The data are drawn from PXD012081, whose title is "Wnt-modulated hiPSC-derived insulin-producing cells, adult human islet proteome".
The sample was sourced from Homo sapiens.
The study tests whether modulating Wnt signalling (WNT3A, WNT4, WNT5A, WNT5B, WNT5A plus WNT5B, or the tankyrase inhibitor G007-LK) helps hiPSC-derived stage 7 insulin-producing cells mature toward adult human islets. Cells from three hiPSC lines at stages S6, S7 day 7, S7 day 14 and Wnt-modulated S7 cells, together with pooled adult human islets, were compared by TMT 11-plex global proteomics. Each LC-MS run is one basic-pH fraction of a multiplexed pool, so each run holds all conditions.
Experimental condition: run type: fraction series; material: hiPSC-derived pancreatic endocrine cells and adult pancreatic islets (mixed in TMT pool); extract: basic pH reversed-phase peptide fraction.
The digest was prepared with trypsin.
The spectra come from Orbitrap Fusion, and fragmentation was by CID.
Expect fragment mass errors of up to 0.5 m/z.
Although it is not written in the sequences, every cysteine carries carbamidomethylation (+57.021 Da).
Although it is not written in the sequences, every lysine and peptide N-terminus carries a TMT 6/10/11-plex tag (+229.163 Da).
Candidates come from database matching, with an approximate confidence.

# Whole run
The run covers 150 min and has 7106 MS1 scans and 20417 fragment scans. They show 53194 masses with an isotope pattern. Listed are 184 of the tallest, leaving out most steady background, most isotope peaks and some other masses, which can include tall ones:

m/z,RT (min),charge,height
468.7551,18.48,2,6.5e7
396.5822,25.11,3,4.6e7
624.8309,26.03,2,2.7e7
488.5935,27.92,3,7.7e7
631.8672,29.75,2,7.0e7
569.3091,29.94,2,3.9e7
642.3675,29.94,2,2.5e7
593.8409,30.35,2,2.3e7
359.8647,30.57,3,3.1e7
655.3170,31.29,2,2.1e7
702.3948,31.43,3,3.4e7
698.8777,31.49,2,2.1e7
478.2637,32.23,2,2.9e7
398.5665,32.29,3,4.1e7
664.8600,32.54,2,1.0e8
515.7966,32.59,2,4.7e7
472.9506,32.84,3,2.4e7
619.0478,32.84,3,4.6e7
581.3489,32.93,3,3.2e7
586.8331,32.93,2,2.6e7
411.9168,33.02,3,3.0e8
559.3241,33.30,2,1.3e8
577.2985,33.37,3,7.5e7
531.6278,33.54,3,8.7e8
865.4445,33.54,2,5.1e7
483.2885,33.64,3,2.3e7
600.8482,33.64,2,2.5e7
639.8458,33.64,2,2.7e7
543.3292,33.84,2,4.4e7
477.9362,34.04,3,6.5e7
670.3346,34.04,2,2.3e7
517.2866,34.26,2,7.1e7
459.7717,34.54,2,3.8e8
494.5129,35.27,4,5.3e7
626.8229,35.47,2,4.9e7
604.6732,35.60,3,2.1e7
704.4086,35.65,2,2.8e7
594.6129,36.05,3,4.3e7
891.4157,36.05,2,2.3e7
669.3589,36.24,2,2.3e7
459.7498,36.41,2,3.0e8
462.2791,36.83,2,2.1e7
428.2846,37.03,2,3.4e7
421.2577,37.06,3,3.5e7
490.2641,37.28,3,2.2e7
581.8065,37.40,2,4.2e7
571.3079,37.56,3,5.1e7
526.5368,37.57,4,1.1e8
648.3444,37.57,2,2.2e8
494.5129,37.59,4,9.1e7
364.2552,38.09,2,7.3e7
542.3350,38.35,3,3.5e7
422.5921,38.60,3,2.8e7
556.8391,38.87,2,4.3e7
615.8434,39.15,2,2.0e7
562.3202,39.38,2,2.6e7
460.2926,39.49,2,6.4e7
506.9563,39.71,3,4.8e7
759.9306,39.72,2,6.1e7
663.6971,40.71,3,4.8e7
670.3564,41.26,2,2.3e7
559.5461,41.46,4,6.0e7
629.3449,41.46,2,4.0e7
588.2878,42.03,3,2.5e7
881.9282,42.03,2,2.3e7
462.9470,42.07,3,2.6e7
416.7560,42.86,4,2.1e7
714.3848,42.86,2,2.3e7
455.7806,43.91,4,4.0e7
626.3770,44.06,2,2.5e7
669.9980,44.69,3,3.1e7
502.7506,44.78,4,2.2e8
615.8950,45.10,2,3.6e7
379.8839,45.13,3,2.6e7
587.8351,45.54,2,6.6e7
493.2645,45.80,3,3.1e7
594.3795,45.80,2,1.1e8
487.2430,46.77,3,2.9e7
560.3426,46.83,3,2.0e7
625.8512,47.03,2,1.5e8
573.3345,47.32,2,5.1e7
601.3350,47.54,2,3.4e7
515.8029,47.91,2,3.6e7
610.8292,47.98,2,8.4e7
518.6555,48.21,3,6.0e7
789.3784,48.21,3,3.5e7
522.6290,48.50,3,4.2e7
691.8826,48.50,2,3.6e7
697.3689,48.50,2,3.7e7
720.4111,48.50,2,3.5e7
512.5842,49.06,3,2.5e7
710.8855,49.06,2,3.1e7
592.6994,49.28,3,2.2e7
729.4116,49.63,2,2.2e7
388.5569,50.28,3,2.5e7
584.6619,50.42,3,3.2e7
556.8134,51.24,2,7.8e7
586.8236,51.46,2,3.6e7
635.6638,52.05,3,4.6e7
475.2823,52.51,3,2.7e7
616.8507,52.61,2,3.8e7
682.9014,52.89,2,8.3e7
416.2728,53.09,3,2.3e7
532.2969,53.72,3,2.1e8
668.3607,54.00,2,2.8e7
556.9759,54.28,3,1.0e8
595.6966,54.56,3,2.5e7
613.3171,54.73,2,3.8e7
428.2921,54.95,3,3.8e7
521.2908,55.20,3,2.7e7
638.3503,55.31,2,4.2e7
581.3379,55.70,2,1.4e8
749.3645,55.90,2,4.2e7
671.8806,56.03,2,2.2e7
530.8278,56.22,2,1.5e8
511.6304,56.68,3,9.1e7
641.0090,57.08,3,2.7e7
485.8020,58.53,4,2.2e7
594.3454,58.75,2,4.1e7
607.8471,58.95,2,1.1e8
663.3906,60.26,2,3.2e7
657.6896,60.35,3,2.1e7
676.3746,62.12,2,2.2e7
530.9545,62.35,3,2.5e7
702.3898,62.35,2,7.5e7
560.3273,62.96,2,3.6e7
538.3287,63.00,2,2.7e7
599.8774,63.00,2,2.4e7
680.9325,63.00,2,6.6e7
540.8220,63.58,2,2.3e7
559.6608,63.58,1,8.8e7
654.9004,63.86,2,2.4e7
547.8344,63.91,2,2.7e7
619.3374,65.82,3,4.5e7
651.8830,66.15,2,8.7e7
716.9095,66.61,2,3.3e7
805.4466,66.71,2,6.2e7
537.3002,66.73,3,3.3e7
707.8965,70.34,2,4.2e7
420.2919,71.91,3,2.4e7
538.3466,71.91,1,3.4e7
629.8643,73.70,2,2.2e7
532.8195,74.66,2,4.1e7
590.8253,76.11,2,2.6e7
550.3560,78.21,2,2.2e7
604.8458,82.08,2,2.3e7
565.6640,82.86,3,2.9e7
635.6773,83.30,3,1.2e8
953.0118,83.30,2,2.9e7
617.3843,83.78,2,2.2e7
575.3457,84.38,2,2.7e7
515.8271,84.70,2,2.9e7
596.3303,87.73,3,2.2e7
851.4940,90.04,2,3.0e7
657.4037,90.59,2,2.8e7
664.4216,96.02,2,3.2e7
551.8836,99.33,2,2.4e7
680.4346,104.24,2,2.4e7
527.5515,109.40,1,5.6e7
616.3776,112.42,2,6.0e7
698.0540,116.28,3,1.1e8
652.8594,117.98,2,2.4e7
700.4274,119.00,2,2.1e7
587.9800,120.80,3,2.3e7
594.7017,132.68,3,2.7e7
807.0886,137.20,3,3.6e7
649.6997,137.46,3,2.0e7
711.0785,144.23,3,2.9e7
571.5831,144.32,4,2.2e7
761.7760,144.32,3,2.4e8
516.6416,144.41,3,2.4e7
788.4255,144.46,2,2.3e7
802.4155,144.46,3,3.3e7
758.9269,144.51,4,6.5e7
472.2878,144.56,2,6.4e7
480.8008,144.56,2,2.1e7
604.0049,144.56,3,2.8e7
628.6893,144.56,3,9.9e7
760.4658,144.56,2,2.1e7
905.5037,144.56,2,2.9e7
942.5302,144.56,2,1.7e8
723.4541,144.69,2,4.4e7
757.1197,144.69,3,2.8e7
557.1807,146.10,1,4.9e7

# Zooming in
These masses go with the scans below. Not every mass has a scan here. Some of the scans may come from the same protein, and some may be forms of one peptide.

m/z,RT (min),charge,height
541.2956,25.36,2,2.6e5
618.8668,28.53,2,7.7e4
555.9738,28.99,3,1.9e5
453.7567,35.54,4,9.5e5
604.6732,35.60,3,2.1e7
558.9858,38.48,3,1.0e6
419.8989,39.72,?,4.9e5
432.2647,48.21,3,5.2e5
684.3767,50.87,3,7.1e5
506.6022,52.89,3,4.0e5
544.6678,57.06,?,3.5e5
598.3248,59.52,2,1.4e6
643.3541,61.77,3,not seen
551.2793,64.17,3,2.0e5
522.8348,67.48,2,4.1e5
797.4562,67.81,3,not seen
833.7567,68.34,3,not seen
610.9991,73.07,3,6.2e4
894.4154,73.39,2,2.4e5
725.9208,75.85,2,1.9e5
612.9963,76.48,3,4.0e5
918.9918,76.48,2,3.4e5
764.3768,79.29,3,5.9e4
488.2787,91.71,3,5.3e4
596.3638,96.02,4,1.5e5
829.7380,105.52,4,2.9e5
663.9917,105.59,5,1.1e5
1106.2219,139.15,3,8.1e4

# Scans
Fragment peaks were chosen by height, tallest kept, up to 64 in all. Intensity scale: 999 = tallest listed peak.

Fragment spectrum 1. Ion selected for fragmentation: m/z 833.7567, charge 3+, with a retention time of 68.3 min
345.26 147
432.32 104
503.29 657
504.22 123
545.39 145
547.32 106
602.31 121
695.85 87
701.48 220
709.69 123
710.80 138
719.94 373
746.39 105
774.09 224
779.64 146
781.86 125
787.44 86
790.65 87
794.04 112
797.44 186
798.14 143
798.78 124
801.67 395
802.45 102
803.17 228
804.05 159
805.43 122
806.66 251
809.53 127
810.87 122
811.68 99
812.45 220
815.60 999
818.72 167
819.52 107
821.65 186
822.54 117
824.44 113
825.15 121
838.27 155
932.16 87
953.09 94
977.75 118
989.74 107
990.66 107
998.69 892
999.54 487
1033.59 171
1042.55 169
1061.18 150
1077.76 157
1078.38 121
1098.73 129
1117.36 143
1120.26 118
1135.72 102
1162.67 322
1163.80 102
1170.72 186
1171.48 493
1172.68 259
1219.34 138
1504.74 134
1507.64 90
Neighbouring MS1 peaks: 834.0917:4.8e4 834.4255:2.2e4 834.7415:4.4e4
Peaks accounted for:
- 503.29: y4
- 838.27: y7 +GYD
- 719.94: y10++ +KQD
- 1078.38: y17++
- 345.26: b1 +D
- 432.32: b2 +S
- 545.39: b3 +I
- 602.31: b4 +G
- 701.48: b5 +V
- 774.09: b10++
- 998.69: b14++
- 1042.55: b15++ +S
- 1033.59: b15-H2O++ or a8
- 504.22: y4 13C
Putative peptide: DSIGVCAEKQDGYDSLQR
Match confidence: confident, 99%
Protein: Cytokine receptor-like factor 3 (CRLF3, Q8IUI8)

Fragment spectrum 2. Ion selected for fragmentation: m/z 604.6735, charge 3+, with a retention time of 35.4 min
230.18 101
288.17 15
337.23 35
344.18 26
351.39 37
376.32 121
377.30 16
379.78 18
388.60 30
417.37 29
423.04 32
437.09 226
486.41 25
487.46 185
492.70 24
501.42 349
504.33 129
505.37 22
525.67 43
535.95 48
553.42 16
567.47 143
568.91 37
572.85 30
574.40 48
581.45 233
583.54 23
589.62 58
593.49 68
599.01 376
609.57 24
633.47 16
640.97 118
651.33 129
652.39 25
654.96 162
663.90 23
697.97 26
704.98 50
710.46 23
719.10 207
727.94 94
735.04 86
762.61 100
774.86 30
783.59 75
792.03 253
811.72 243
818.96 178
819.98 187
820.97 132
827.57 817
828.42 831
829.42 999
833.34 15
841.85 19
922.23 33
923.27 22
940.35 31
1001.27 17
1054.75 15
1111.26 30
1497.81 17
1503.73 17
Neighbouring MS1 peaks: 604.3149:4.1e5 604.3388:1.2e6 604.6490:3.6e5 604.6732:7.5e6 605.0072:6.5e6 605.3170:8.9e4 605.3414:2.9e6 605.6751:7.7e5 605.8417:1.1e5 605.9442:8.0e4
Peaks accounted for:
- 376.32: y1 +K
- 504.33: y2 +Q
- 651.33: y3 +F
- 940.35: y5 +EC
- 735.04: y8++ +KGN
- 344.18: b1 +N
- 351.39: b2++ +K
- 437.09: b4++ +GN
- 501.42: b5++ +E
- 581.45: b6++ +C
- 654.96: b7++ +F
- 719.10: b8++ +Q
- 486.41: y2-H2O
- 487.46: y2-NH3
- 599.01: p-H2O+++
- 377.30: y1 13C
- 505.37: y2 13C
- 652.39: y3 13C
Putative peptide: NKGNECFQK
Match confidence: confident, 99%
Protein: Stress-induced-phosphoprotein 1 (STIP1, P31948)

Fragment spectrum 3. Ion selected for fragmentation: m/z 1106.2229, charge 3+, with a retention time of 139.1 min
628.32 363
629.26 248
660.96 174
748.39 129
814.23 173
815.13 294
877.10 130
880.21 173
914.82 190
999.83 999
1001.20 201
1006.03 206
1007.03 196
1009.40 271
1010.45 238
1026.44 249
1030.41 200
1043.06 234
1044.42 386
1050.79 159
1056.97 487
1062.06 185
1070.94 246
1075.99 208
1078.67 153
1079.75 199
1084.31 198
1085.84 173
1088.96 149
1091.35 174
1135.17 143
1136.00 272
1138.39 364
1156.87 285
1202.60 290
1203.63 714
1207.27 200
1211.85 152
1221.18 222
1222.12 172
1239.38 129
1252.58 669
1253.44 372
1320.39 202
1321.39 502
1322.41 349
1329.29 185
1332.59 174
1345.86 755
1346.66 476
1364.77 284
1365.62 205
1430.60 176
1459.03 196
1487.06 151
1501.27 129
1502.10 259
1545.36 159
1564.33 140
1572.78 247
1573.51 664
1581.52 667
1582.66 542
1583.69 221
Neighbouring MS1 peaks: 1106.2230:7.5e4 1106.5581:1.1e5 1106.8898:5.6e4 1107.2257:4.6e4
Peaks accounted for:
- 628.32: y6
- 748.39: b5
- 1009.40: b15++
- 1138.39: b17++ +QE
- 1202.60: b18++ +E
- 1252.58: b19++ +V
- 814.23: y7 or y20+++
Putative peptide: SSWASEEEANPAATKQEEVWPALGDR
Match confidence: fairly confident, 90%
Protein: Huntingtin (HTT, P42858)

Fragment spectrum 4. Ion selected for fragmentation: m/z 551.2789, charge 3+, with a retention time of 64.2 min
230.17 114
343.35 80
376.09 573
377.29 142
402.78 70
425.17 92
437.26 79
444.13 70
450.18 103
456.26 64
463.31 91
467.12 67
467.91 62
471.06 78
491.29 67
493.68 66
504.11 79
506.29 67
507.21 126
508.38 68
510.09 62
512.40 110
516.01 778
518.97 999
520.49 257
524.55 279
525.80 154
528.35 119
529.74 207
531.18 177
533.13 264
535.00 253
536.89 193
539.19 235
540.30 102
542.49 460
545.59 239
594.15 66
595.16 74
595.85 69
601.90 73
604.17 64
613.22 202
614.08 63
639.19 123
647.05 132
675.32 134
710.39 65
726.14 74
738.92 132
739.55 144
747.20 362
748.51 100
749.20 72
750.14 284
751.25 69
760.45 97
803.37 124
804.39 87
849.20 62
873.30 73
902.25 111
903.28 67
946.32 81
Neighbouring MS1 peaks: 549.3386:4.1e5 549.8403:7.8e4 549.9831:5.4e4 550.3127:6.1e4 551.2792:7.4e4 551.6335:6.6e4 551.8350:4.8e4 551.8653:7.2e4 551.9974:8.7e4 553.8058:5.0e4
Peaks accounted for:
- 450.18: y3 +CDR
- 613.22: y4 +Y
- 750.14: y5 +H
- 376.09: y5++
- 849.20: y6 +V
- 425.17: y6++
- 343.35: b1 +I
- 471.06: b2 +Q
- 528.35: b3 +G
- 675.32: b4 +F
- 803.37: b5 +Q
- 520.49: b7++ +VH
- 601.90: b8++ +Y
- 739.55: b10++ +CD
- 595.16: y4-H2O
- 545.59: p-H2O+++
- 614.08: y4 13C
- 751.25: y5 13C
Putative peptide: IQGFQVHYCDR
Match confidence: confident, 99%
Protein: Isoform 7 of Double-stranded RNA-binding protein Staufen homolog 2 (STAU2, Q9NUL3-7)

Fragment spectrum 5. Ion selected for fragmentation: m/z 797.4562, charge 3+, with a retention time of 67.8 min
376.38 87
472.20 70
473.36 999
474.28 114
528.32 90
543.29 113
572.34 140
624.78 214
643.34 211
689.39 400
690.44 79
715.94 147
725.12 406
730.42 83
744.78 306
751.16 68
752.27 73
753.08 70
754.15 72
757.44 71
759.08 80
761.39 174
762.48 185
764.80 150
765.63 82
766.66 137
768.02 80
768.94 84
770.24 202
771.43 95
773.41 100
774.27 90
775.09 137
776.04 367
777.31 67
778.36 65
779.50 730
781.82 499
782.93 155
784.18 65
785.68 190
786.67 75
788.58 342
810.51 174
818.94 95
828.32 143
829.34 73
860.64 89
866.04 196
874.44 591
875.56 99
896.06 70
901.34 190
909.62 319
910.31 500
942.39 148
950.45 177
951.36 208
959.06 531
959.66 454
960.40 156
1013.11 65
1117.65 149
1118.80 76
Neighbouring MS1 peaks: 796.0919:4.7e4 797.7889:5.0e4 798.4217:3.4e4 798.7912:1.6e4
Peaks accounted for:
- 376.38: y1 +K
- 473.36: y2 +P
- 572.34: y3 +V
- 643.34: y4 +A
- 828.32: y6 +GQ
- 942.39: y7 +N
- 543.29: b5++
- 624.78: b6++ +Y
- 689.39: b7++ +E
- 725.12: b8++ +A
- 781.82: b9++ +N
- 874.44: b11++ +GQ
- 910.31: b12++ +A
- 959.66: b13++ +V
- 715.94: b8-H2O++
- 810.51: b10++ or y6-H2O
- 474.28: y2 13C
- 829.34: y6 13C
Putative peptide: QKCPLYEANGQAVPK
Match confidence: confident, 99%
Protein: Lysine-specific histone demethylase 1A (KDM1A, O60341)

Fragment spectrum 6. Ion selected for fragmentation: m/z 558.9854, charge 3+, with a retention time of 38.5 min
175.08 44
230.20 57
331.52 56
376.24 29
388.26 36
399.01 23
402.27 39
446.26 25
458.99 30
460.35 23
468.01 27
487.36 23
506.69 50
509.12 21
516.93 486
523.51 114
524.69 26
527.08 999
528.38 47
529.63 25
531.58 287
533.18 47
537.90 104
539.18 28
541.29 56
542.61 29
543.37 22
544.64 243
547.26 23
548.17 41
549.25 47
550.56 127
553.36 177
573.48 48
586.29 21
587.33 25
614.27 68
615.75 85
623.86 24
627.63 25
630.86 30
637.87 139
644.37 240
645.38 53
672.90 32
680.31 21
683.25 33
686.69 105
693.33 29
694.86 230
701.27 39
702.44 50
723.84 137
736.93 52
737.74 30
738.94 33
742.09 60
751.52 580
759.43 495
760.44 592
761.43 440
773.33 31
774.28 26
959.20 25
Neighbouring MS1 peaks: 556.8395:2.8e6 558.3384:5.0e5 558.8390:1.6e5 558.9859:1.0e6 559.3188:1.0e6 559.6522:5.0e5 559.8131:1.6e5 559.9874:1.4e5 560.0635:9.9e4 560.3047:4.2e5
Peaks accounted for:
- 175.08: y1 +R
- 531.58: y7++
- 694.86: y10++ +TPE
- 388.26: b2 +GT
- 614.27: b4 +PE
- 701.27: b5 +S
- 686.69: b9++
- 644.37: y9++ or y3-NH3
- 553.36: p-H2O+++
Putative peptide: GTPESLAEKER
Match confidence: confident, 98%
Protein: Transcription factor SOX-5 (SOX5, P35711) (or a close relative)

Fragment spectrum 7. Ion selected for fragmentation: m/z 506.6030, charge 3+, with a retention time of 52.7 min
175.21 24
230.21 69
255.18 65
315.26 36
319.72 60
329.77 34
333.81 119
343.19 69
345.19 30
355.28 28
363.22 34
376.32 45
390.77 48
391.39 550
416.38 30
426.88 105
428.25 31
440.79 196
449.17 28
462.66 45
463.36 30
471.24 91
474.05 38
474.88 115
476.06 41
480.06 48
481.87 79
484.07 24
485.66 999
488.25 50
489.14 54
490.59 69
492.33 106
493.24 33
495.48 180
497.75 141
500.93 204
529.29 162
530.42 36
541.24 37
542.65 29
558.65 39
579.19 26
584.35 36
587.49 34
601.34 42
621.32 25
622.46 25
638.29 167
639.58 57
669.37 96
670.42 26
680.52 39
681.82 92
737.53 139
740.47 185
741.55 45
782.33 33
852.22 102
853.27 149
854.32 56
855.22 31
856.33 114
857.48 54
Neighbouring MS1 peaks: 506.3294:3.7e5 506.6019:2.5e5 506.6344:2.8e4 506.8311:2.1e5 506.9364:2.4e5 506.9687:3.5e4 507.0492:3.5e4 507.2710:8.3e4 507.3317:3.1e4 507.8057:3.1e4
Peaks accounted for:
- 175.21: y1 +R
- 363.22: y3 +ST
- 638.29: y5 +QF
- 319.72: y5++
- 737.53: y6 +V
- 852.22: y7 +D
- 426.88: y7++
- 495.48: y8++ +H
- 529.29: b3 +DAL
- 333.81: b4++ +H
- 391.39: b5++ +D
- 440.79: b6++ +V
- 492.33: y4-H2O
- 500.93: p-H2O+++
- 530.42: b3 13C
Putative peptide: DALHDVQFSTR
Match confidence: confident, 99%
Protein: Phosphatidylinositol 4-phosphate 3-kinase C2 domain-containing subunit alpha (PIK3C2A, O00443)

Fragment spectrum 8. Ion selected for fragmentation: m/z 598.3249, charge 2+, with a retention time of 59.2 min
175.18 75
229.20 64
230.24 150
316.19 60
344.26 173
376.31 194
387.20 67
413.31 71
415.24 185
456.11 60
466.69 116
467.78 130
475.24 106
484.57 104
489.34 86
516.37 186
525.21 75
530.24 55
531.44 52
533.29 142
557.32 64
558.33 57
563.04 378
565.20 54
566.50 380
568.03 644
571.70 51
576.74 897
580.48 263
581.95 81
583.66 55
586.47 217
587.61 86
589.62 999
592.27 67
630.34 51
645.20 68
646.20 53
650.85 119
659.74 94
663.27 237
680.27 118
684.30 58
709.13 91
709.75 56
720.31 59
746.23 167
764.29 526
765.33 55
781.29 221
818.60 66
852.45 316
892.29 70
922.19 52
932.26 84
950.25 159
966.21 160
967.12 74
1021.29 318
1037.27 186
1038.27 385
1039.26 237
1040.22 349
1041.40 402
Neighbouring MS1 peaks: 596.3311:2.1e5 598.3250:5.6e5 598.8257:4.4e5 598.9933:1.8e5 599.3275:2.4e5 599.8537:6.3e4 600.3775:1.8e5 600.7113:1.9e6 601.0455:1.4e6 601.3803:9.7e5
Peaks accounted for:
- 175.18: y1 +R
- 533.29: y4 +TWA
- 680.27: y5 +F
- 781.29: y6 +T
- 852.45: y7 +A
- 344.26: b1 +N
- 415.24: b2 +A
- 516.37: b3 +T
- 663.27: b4 +F
- 764.29: b5 +T
- 950.25: b6 +W
- 1021.29: b7 +A
- 645.20: b4-H2O
- 746.23: b5-H2O
- 932.26: b6-H2O
- 316.19: a1
- 387.20: a2
- 589.62: p-H2O++
- 765.33: b5 13C
Putative peptide: NATFTWAR
Match confidence: confident, 99%
Protein: Multidrug resistance-associated protein 1 (ABCC1, P33527)

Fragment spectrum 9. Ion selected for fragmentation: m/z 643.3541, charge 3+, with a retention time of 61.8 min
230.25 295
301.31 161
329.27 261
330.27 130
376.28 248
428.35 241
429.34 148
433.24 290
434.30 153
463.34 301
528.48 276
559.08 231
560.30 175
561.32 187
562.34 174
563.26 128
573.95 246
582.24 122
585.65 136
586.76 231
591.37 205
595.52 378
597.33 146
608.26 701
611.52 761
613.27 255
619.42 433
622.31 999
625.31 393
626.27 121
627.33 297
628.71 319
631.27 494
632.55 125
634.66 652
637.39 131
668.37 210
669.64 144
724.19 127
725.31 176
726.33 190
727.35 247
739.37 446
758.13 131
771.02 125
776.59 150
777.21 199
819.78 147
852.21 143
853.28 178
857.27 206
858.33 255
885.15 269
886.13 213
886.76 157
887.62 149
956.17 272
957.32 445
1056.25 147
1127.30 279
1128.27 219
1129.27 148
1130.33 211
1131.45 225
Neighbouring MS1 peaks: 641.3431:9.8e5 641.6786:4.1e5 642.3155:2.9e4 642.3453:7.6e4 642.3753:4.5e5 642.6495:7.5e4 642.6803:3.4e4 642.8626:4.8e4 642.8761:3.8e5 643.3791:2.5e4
Peaks accounted for:
- 376.28: y1 +K
- 463.34: y2 +S
- 591.37: y3 +Q
- 595.52: y9++
- 631.27: y10++ +A
- 597.33: b4
- 668.37: b5 +A
- 739.37: b6 +A
- 669.64: b12++
- 777.21: b14++ +QS
- 637.39: p-H2O+++
Putative peptide: GNPVAAPTGDDLQSK
Match confidence: confident, 99%
Protein: Zinc finger protein 445 (ZNF445, P59923)

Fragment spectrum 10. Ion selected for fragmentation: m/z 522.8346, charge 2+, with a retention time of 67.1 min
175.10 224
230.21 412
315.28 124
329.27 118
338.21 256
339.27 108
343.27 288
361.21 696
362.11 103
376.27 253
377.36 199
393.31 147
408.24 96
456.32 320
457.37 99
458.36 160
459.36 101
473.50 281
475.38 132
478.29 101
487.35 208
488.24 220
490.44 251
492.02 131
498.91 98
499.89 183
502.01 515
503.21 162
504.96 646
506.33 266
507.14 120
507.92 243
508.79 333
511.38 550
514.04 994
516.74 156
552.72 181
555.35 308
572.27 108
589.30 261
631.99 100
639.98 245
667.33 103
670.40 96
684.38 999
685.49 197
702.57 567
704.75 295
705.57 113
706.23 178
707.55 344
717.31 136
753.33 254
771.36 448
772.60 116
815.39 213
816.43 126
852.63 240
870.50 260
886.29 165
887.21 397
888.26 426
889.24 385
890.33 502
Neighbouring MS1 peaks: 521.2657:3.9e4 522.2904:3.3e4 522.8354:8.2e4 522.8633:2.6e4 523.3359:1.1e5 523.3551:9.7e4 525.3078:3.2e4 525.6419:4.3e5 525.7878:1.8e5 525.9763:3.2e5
Peaks accounted for:
- 175.10: y1 +R
- 361.21: y3 +SV
- 589.30: y5 +VE
- 702.57: y6 +L
- 343.27: b1 +L
- 456.32: b2 +L
- 555.35: b3 +V
- 684.38: b4 +E
- 771.36: b5 +S
- 870.50: b6 +V
- 572.27: y5-NH3
- 315.28: a1
- 514.04: p-H2O++
- 362.11: y3 13C
- 457.37: b2 13C
- 685.49: b4 13C
Putative peptide: LLVESVR
Match confidence: confident, 99%
Protein: CAP-Gly domain-containing linker protein 2 (CLIP2, Q9UDT6)

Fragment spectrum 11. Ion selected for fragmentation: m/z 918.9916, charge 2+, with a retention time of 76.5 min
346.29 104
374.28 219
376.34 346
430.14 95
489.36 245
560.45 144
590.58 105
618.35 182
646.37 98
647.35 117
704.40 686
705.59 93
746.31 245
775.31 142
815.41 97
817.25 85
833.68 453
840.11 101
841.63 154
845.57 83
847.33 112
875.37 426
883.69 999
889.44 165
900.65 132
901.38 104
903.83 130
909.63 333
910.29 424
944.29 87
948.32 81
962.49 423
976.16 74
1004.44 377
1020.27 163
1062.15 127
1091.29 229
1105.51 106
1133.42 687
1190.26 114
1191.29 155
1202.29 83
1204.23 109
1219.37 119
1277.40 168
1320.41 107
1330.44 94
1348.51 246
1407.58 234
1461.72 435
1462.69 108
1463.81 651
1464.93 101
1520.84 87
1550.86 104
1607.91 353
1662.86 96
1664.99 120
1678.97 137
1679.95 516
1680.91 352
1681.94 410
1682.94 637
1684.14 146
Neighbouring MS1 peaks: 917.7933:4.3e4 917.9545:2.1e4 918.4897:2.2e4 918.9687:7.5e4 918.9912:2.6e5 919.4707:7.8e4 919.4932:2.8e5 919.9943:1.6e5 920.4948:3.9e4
Peaks accounted for:
- 376.34: y1 +K
- 489.36: y2 +L
- 560.45: y3 +A
- 647.35: y4 +S
- 704.40: y5 +G
- 833.68: y6 +E
- 962.49: y7 +E
- 1091.29: y8 +E
- 1219.37: y9 +Q
- 1463.81: y11 +PF
- 1550.86: y12 +S
- 374.28: b2 +GS
- 618.35: b4 +PF
- 746.31: b5 +Q
- 875.37: b6 +E
- 1004.44: b7 +E
- 1133.42: b8 +E
- 1277.40: b10 +GS
- 1348.51: b11 +A
- 1461.72: b12 +L
- 815.41: y6-H2O
- 1330.44: b11-H2O
- 346.29: a2
- 976.16: a7
- 1105.51: a8
- 910.29: p-H2O++
- 705.59: y5 13C
- 1462.69: b12 13C
- 1464.93: y11 13C
Putative peptide: GSPFQEEEGSALK
Match confidence: confident, 99%
Protein: Nestin (NES, P48681)

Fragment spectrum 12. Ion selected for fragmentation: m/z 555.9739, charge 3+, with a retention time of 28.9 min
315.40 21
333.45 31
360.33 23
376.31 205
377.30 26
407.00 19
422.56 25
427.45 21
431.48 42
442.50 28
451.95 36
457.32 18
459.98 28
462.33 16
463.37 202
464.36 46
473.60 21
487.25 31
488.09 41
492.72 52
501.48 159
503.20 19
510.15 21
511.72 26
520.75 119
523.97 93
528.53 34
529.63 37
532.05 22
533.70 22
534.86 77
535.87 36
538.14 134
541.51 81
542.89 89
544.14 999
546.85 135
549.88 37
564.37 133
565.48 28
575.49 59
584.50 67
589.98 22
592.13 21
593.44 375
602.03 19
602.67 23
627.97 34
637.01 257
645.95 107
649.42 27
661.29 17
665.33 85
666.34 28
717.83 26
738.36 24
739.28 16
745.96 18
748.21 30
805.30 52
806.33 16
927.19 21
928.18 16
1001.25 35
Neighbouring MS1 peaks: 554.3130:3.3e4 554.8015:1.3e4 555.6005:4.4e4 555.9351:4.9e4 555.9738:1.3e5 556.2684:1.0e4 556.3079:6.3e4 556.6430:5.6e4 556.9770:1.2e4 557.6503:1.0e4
Peaks accounted for:
- 376.31: y1 +K
- 463.37: y2 +S
- 564.37: y3 +T
- 665.33: y4 +T
- 431.48: y6++ +PV
- 459.98: y7++ +G
- 805.30: b6
- 501.48: b8++ +PV
- 542.89: b9-H2O++
- 593.44: b10-H2O++
- 637.01: b11-H2O++
- 645.95: b11++ or y11-H2O++
- 377.30: y1 13C
- 464.36: y2 13C
- 565.48: y3 13C
- 666.34: y4 13C
- 806.33: b6 13C
Putative peptide: QSDTSGPVTTSK
Match confidence: confident, 99%
Protein: Huntingtin (HTT, P42858)

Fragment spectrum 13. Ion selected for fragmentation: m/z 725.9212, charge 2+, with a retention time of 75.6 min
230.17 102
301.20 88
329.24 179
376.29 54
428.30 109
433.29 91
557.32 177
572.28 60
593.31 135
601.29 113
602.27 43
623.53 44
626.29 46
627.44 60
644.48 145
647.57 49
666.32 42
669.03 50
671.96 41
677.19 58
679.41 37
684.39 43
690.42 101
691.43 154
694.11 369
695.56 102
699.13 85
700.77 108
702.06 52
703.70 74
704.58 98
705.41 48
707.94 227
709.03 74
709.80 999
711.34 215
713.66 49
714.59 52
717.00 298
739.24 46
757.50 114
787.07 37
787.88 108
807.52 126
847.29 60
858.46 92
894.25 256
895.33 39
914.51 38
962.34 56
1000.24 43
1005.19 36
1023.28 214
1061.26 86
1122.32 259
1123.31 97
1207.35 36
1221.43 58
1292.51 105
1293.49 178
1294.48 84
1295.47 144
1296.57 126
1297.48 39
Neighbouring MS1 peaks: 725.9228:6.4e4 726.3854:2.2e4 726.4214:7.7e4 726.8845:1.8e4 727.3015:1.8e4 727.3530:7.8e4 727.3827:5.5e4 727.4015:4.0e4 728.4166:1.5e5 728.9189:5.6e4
Peaks accounted for:
- 376.29: y1 +K
- 433.29: y2 +G
- 593.31: y3 +C
- 694.11: y4 +T
- 807.52: y5 +L
- 894.25: y6 +S
- 1023.28: y7 +E
- 329.24: b1 +V
- 428.30: b2 +V
- 557.32: b3 +E
- 644.48: b4 +S
- 757.50: b5 +L
- 858.46: b6 +T
- 677.19: y4-NH3
- 626.29: b4-H2O
- 301.20: a1
- 717.00: p-H2O++
- 895.33: y6 13C
Putative peptide: VVESLTCGK
Match confidence: confident, 99%
Protein: Tudor domain-containing protein 7 (TDRD7, Q8NHU6)

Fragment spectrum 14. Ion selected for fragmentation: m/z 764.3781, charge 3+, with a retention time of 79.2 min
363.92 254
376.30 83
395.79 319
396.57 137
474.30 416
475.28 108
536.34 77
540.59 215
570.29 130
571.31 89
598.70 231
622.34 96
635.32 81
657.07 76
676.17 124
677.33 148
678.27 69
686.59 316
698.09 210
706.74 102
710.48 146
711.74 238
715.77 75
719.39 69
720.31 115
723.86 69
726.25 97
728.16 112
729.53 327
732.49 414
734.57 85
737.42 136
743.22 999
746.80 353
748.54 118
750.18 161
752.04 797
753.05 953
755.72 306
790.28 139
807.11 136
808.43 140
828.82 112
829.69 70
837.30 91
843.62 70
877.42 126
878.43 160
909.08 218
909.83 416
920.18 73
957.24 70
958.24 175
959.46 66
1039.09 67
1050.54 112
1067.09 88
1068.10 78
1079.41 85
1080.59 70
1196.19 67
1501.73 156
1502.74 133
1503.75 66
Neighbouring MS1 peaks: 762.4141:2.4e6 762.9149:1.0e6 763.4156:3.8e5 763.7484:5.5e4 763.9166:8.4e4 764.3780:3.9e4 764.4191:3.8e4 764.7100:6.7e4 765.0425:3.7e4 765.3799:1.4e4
Peaks accounted for:
- 474.30: y4
- 676.17: y6 +SD
- 1501.73: y13
- 395.79: b5++
- 622.34: b9++
- 686.59: b10++ +Q
- 743.22: b11++ +I
- 808.43: b12++ +M
- 909.83: b14++ +SD
- 958.24: b15++ +P
- 677.33: b10-H2O++
- 790.28: b5 or y7-NH3
- 475.28: y4 13C
- 1502.74: y13 13C
Putative peptide: RAM(ox)ADPEVQQIMSDPAMR
Match confidence: fairly confident, 90%
Protein: Stress-induced-phosphoprotein 1 (STIP1, P31948)

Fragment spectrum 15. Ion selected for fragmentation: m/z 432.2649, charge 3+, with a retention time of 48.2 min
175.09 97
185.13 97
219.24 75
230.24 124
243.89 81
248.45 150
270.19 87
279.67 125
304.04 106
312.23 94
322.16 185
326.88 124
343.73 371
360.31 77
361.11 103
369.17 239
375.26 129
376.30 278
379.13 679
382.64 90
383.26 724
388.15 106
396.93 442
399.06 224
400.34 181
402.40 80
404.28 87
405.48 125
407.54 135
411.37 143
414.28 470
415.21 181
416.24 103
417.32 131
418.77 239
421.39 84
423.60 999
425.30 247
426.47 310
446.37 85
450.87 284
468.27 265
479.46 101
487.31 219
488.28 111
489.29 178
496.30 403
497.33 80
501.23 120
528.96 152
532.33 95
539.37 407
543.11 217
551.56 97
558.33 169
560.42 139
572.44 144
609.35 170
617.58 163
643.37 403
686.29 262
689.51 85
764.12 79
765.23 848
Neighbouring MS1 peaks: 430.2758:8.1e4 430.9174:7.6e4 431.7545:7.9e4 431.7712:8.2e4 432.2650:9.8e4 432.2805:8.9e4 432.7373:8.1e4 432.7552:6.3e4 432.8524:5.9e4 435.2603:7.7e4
Peaks accounted for:
- 175.09: y1 +R
- 369.17: y3 +HG
- 468.27: y4 +V
- 539.37: y5 +A
- 270.19: y5++
- 326.88: y6++ +I
- 388.15: b2 +TG
- 501.23: b3 +I
- 572.44: b4 +A
- 643.37: b5 +A
- 379.13: b6++ +I
- 414.28: b7++ +A
- 532.33: b9++ +VH
- 360.31: a2
- 426.47: p-H2O+++
Putative peptide: TGIAAIAVHGR
Match confidence: confident, 99%
Protein: tRNA-dihydrouridine(20) synthase [NAD(P)+]-like (DUS2, Q9NX74)

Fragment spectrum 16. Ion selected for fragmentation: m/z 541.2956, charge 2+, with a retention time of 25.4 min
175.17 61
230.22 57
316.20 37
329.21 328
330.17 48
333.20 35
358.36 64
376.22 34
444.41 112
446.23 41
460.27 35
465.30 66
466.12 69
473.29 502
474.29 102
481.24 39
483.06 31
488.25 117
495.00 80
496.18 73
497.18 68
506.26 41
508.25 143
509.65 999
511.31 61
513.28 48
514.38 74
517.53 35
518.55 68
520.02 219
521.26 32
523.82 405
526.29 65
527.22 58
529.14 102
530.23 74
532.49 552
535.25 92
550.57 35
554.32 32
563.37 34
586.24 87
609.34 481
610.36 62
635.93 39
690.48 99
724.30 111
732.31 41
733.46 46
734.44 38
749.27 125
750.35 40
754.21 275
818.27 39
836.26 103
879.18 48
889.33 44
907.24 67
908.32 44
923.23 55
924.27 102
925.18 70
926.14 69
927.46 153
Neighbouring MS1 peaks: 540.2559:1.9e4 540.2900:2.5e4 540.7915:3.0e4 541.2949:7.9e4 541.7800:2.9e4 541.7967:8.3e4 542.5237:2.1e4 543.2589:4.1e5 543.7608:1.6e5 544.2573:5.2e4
Peaks accounted for:
- 175.17: y1 +R
- 333.20: y3 +SA
- 609.34: y5 +LY
- 724.30: y6 +D
- 358.36: b1 +Q
- 473.29: b2 +D
- 586.24: b3 +L
- 749.27: b4 +Y
- 836.26: b5 +S
- 316.20: y3-NH3
- 732.31: b4-NH3
- 818.27: b5-H2O
- 889.33: b6-H2O
- 532.49: p-H2O++
- 474.29: b2 13C
- 610.36: y5 13C
- 750.35: b4 13C
Putative peptide: QDLYSAR
Match confidence: confident, 99%
Protein: U4/U6.U5 tri-snRNP-associated protein 1 (SART1, O43290)

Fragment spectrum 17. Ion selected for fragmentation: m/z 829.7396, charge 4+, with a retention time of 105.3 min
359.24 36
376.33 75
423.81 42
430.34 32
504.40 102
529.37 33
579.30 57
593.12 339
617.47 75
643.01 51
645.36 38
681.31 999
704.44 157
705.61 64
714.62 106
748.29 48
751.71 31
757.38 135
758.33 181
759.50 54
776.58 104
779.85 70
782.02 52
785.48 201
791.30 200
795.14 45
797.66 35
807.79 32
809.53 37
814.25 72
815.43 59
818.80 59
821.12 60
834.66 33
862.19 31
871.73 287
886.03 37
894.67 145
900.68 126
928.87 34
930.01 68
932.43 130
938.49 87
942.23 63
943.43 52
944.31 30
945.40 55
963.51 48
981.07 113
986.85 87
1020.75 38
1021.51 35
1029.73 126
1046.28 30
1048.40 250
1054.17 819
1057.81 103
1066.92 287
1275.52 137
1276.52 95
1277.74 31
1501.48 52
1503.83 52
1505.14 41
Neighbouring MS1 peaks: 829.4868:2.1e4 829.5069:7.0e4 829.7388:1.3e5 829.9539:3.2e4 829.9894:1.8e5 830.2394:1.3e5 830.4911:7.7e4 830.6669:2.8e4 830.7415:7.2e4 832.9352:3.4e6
Peaks accounted for:
- 376.33: y1 +K
- 504.40: y2 +Q
- 617.47: y3 +L
- 704.44: y4 +S
- 1275.52: y9
- 1066.92: y15++
- 986.85: y21+++
- 359.24: b1 +E
- 430.34: b2 +A
- 529.37: b3 +V
- 714.62: b5 +GQ
- 593.12: b7++ +LK
- 681.31: b13+++
- 791.30: b16+++ +TQT
- 871.73: b18+++ +LQ
- 900.68: b19+++ +S
- 938.49: b20+++ +L
- 1029.73: y7-NH3
- 1057.81: y15-H2O++
- 809.53: b6-H2O
- 705.61: y4 13C
- 1276.52: y9 13C
Putative peptide: EAVGQLKPTGKEDTQTLQSLQK
Match confidence: confident, 99%
Protein: Nestin (NES, P48681)

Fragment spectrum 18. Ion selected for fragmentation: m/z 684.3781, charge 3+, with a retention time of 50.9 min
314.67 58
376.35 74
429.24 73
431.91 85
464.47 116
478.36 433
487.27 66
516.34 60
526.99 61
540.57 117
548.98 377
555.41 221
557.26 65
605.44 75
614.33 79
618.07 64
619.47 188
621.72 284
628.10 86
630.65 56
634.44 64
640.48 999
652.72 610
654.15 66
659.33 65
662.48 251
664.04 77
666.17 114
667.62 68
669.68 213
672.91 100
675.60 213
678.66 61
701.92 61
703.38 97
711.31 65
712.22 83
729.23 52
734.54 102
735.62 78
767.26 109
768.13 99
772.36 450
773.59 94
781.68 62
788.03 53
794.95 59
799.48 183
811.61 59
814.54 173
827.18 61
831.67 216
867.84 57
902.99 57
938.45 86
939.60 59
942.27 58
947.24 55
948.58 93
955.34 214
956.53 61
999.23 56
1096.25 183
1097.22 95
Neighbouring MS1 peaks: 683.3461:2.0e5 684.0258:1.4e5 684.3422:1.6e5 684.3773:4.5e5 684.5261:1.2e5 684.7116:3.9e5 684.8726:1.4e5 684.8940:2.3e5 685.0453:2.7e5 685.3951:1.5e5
Peaks accounted for:
- 516.34: y5
- 814.54: y8 +QGL
- 942.27: y9 +Q
- 1096.25: y11 +PG
- 548.98: y11++
- 628.10: b3 +RLE
- 729.23: b4 +T
- 955.34: b6 +PE
- 478.36: b6++
- 555.41: b8++ +PG
- 619.47: b9++ +Q
- 867.84: b14++
- 652.72: y13-H2O++
- 711.31: b4-H2O
- 938.45: b6-NH3
- 939.60: b6-NH3 13C
- 956.53: b6 13C
- 1097.22: y11 13C
Putative peptide: RLETPEPGQQGLQAAAR
Match confidence: confident, 99%
Protein: Protein PIMREG (PIMREG, Q9BSJ6)

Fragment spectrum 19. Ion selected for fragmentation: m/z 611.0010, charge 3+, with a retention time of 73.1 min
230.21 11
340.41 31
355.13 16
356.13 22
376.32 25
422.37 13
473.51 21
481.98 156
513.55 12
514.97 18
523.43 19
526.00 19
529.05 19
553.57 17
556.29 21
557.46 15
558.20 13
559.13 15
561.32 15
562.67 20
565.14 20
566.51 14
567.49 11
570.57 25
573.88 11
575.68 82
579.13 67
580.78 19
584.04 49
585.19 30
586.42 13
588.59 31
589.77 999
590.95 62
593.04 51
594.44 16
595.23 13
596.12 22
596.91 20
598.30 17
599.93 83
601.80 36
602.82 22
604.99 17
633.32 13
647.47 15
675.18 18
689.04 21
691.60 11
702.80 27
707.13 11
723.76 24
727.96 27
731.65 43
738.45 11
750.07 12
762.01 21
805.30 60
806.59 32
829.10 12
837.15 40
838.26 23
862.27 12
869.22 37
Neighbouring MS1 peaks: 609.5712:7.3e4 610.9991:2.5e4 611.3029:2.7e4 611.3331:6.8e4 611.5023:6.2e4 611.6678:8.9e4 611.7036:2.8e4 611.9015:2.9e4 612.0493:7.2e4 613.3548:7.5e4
Peaks accounted for: none
Putative peptide: unknown

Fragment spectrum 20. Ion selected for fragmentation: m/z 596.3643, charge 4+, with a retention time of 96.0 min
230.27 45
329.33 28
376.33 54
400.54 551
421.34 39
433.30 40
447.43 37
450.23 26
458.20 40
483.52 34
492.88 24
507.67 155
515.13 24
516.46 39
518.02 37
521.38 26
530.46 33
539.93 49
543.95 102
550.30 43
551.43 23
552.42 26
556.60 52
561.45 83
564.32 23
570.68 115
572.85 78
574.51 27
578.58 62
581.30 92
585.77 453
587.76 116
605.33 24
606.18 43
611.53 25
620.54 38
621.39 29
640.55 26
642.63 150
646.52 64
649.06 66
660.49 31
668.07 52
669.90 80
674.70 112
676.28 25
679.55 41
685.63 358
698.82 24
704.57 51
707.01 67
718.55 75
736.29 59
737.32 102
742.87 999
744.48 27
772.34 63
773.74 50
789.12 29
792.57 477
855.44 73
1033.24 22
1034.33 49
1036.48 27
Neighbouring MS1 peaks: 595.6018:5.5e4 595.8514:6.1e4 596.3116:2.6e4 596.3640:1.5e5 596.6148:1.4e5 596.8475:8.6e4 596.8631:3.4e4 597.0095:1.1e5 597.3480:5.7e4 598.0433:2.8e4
Peaks accounted for:
- 400.54: y5++
- 507.67: y7++ +VD
- 620.54: y9++ +PE
- 649.06: y10++ +G
- 642.63: y14+++
- 458.20: b2 +VE
- 543.95: b6++
- 792.57: b11++
Putative peptide: VEGTLKGPEVDLKGPR
Match confidence: confident, 99%
Protein: Neuroblast differentiation-associated protein AHNAK (AHNAK, Q09666)

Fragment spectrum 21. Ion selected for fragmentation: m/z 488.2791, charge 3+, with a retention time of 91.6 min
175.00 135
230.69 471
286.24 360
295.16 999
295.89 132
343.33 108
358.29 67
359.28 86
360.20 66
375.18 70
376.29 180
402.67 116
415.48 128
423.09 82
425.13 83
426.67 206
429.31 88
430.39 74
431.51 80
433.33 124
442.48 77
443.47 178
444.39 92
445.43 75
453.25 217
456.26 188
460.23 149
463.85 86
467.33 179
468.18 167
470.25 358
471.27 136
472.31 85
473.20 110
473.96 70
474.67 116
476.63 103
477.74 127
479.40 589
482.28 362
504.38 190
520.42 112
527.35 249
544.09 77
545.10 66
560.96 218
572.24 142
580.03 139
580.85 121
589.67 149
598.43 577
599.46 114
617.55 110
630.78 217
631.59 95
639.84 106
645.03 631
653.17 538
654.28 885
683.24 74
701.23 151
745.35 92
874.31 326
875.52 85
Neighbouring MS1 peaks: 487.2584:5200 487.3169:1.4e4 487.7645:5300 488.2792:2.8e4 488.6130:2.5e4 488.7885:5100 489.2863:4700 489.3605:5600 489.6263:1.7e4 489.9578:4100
Peaks accounted for:
- 175.00: y1 +R
- 460.23: y3 +RE
- 230.69: y3++
- 295.16: y4++ +E
- 433.33: y6++ +FE
- 504.38: y8++ +AA
- 560.96: y9++ +L
- 343.33: b1 +L
- 456.26: b2 +L
- 527.35: b3 +A
- 598.43: b4 +A
- 645.03: b9++
- 572.24: y4-NH3
- 482.28: p-H2O+++
- 599.46: b4 13C
Putative peptide: LLAAFEERER
Match confidence: confident, 99%
Protein: Chromobox protein homolog 8 (CBX8, Q9HC52)

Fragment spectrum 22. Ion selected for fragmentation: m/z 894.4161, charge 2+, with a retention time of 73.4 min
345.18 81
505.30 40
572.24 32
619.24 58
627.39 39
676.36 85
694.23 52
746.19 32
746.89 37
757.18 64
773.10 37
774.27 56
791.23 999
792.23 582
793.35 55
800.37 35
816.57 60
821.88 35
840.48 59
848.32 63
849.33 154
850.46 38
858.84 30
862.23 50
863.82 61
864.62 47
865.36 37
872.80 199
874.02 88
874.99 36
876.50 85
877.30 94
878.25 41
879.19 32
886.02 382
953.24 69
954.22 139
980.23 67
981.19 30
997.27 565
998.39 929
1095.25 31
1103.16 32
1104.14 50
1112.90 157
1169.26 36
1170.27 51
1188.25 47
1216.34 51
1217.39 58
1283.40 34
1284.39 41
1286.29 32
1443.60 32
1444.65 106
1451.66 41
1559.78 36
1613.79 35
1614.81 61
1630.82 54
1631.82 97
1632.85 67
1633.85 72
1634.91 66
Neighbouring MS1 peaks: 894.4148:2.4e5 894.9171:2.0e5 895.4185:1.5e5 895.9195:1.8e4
Peaks accounted for:
- 572.24: y4
- 997.27: y8
- 1443.60: y12
- 345.18: b1 +D
- 505.30: b2 +C
- 619.24: b3 +N
- 676.36: b4 +G
- 791.23: b5 +D
- 1216.34: b9
- 1613.79: b12 +SFY
- 774.27: b5-NH3
- 792.23: b5 13C
Putative peptide: DCNGDTPNLSFYR
Match confidence: confident, 99%
Protein: Opioid growth factor receptor (OGFR, Q9NZT2)

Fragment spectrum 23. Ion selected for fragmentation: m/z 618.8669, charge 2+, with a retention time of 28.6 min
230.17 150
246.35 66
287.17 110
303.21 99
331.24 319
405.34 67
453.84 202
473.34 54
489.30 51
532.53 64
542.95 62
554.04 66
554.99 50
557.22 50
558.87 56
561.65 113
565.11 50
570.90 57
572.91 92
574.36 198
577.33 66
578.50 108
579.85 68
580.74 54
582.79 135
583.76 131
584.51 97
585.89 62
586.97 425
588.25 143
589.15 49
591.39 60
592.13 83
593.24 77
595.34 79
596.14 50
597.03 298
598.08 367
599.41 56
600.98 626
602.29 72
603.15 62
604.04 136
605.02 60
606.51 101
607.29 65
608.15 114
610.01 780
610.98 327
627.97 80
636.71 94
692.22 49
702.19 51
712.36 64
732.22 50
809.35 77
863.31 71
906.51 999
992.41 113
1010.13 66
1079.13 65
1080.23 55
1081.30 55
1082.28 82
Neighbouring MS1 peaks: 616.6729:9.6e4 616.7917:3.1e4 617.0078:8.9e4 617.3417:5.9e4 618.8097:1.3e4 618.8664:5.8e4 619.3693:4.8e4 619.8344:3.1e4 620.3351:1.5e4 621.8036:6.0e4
Peaks accounted for:
- 473.34: y4
- 712.36: y7 +PAA
- 809.35: y8 +P
- 405.34: y8++
- 906.51: y9 +P
- 453.84: y9++
- 331.24: b1 +T
- 303.21: y2 or a1
- 610.01: p-H2O++
Putative peptide: TPPPAAVAQR
Match confidence: confident, 98%
Protein: Tight junction-associated protein 1 (TJAP1, Q5JTD0)

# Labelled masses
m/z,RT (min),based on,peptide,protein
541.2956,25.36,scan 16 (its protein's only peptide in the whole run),QDLYSAR,SART1 (rests on one peptide)
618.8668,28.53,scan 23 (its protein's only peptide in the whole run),TPPPAAVAQR,TJAP1 (rests on one peptide)
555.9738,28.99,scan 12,QSDTSGPVTTSK,HTT
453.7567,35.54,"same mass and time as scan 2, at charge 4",NKGNECFQK,STIP1
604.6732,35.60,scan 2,NKGNECFQK,STIP1
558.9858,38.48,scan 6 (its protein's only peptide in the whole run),GTPESLAEKER,SOX5 (or a close relative) (rests on one peptide)
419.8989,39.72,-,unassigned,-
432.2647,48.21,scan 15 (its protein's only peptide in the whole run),TGIAAIAVHGR,DUS2 (rests on one peptide)
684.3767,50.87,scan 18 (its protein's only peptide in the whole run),RLETPEPGQQGLQAAAR,PIMREG (rests on one peptide)
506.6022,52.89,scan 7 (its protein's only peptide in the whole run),DALHDVQFSTR,PIK3C2A (rests on one peptide)
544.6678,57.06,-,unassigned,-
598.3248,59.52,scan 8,NATFTWAR,ABCC1
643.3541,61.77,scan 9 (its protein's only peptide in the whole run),GNPVAAPTGDDLQSK,ZNF445 (rests on one peptide)
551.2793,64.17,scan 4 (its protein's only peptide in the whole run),IQGFQVHYCDR,STAU2 (rests on one peptide)
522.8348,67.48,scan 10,LLVESVR,CLIP2
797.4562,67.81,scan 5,QKCPLYEANGQAVPK,KDM1A
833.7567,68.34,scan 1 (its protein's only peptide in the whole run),DSIGVCAEKQDGYDSLQR,CRLF3 (rests on one peptide)
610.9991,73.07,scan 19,unassigned,-
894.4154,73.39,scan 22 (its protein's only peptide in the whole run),DCNGDTPNLSFYR,OGFR (rests on one peptide)
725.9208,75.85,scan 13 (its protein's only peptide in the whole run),VVESLTCGK,TDRD7 (rests on one peptide)
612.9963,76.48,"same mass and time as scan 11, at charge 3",GSPFQEEEGSALK,NES
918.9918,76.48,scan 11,GSPFQEEEGSALK,NES
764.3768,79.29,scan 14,RAM(ox)ADPEVQQIMSDPAMR,STIP1
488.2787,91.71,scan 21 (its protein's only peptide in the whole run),LLAAFEERER,CBX8 (rests on one peptide)
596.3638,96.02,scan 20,VEGTLKGPEVDLKGPR,AHNAK
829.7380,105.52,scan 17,EAVGQLKPTGKEDTQTLQSLQK,NES
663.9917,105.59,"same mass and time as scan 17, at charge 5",EAVGQLKPTGKEDTQTLQSLQK,NES
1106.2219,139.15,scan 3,SSWASEEEANPAATKQEEVWPALGDR,HTT

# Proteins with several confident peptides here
- Scans 2 and 14: 2 peptides of Stress-induced-phosphoprotein 1 (STIP1, P31948). These scans cover residues 365-373 and 488-505 of its 543 residues.
- Scans 3 and 12: 2 peptides of Huntingtin (HTT, P42858). These scans cover residues 1107-1132 and 1212-1223 of its 3142 residues.
- Scans 11 and 17: 2 peptides of Nestin (NES, P48681). These scans cover residues 609-630 and 1576-1588 of its 1621 residues.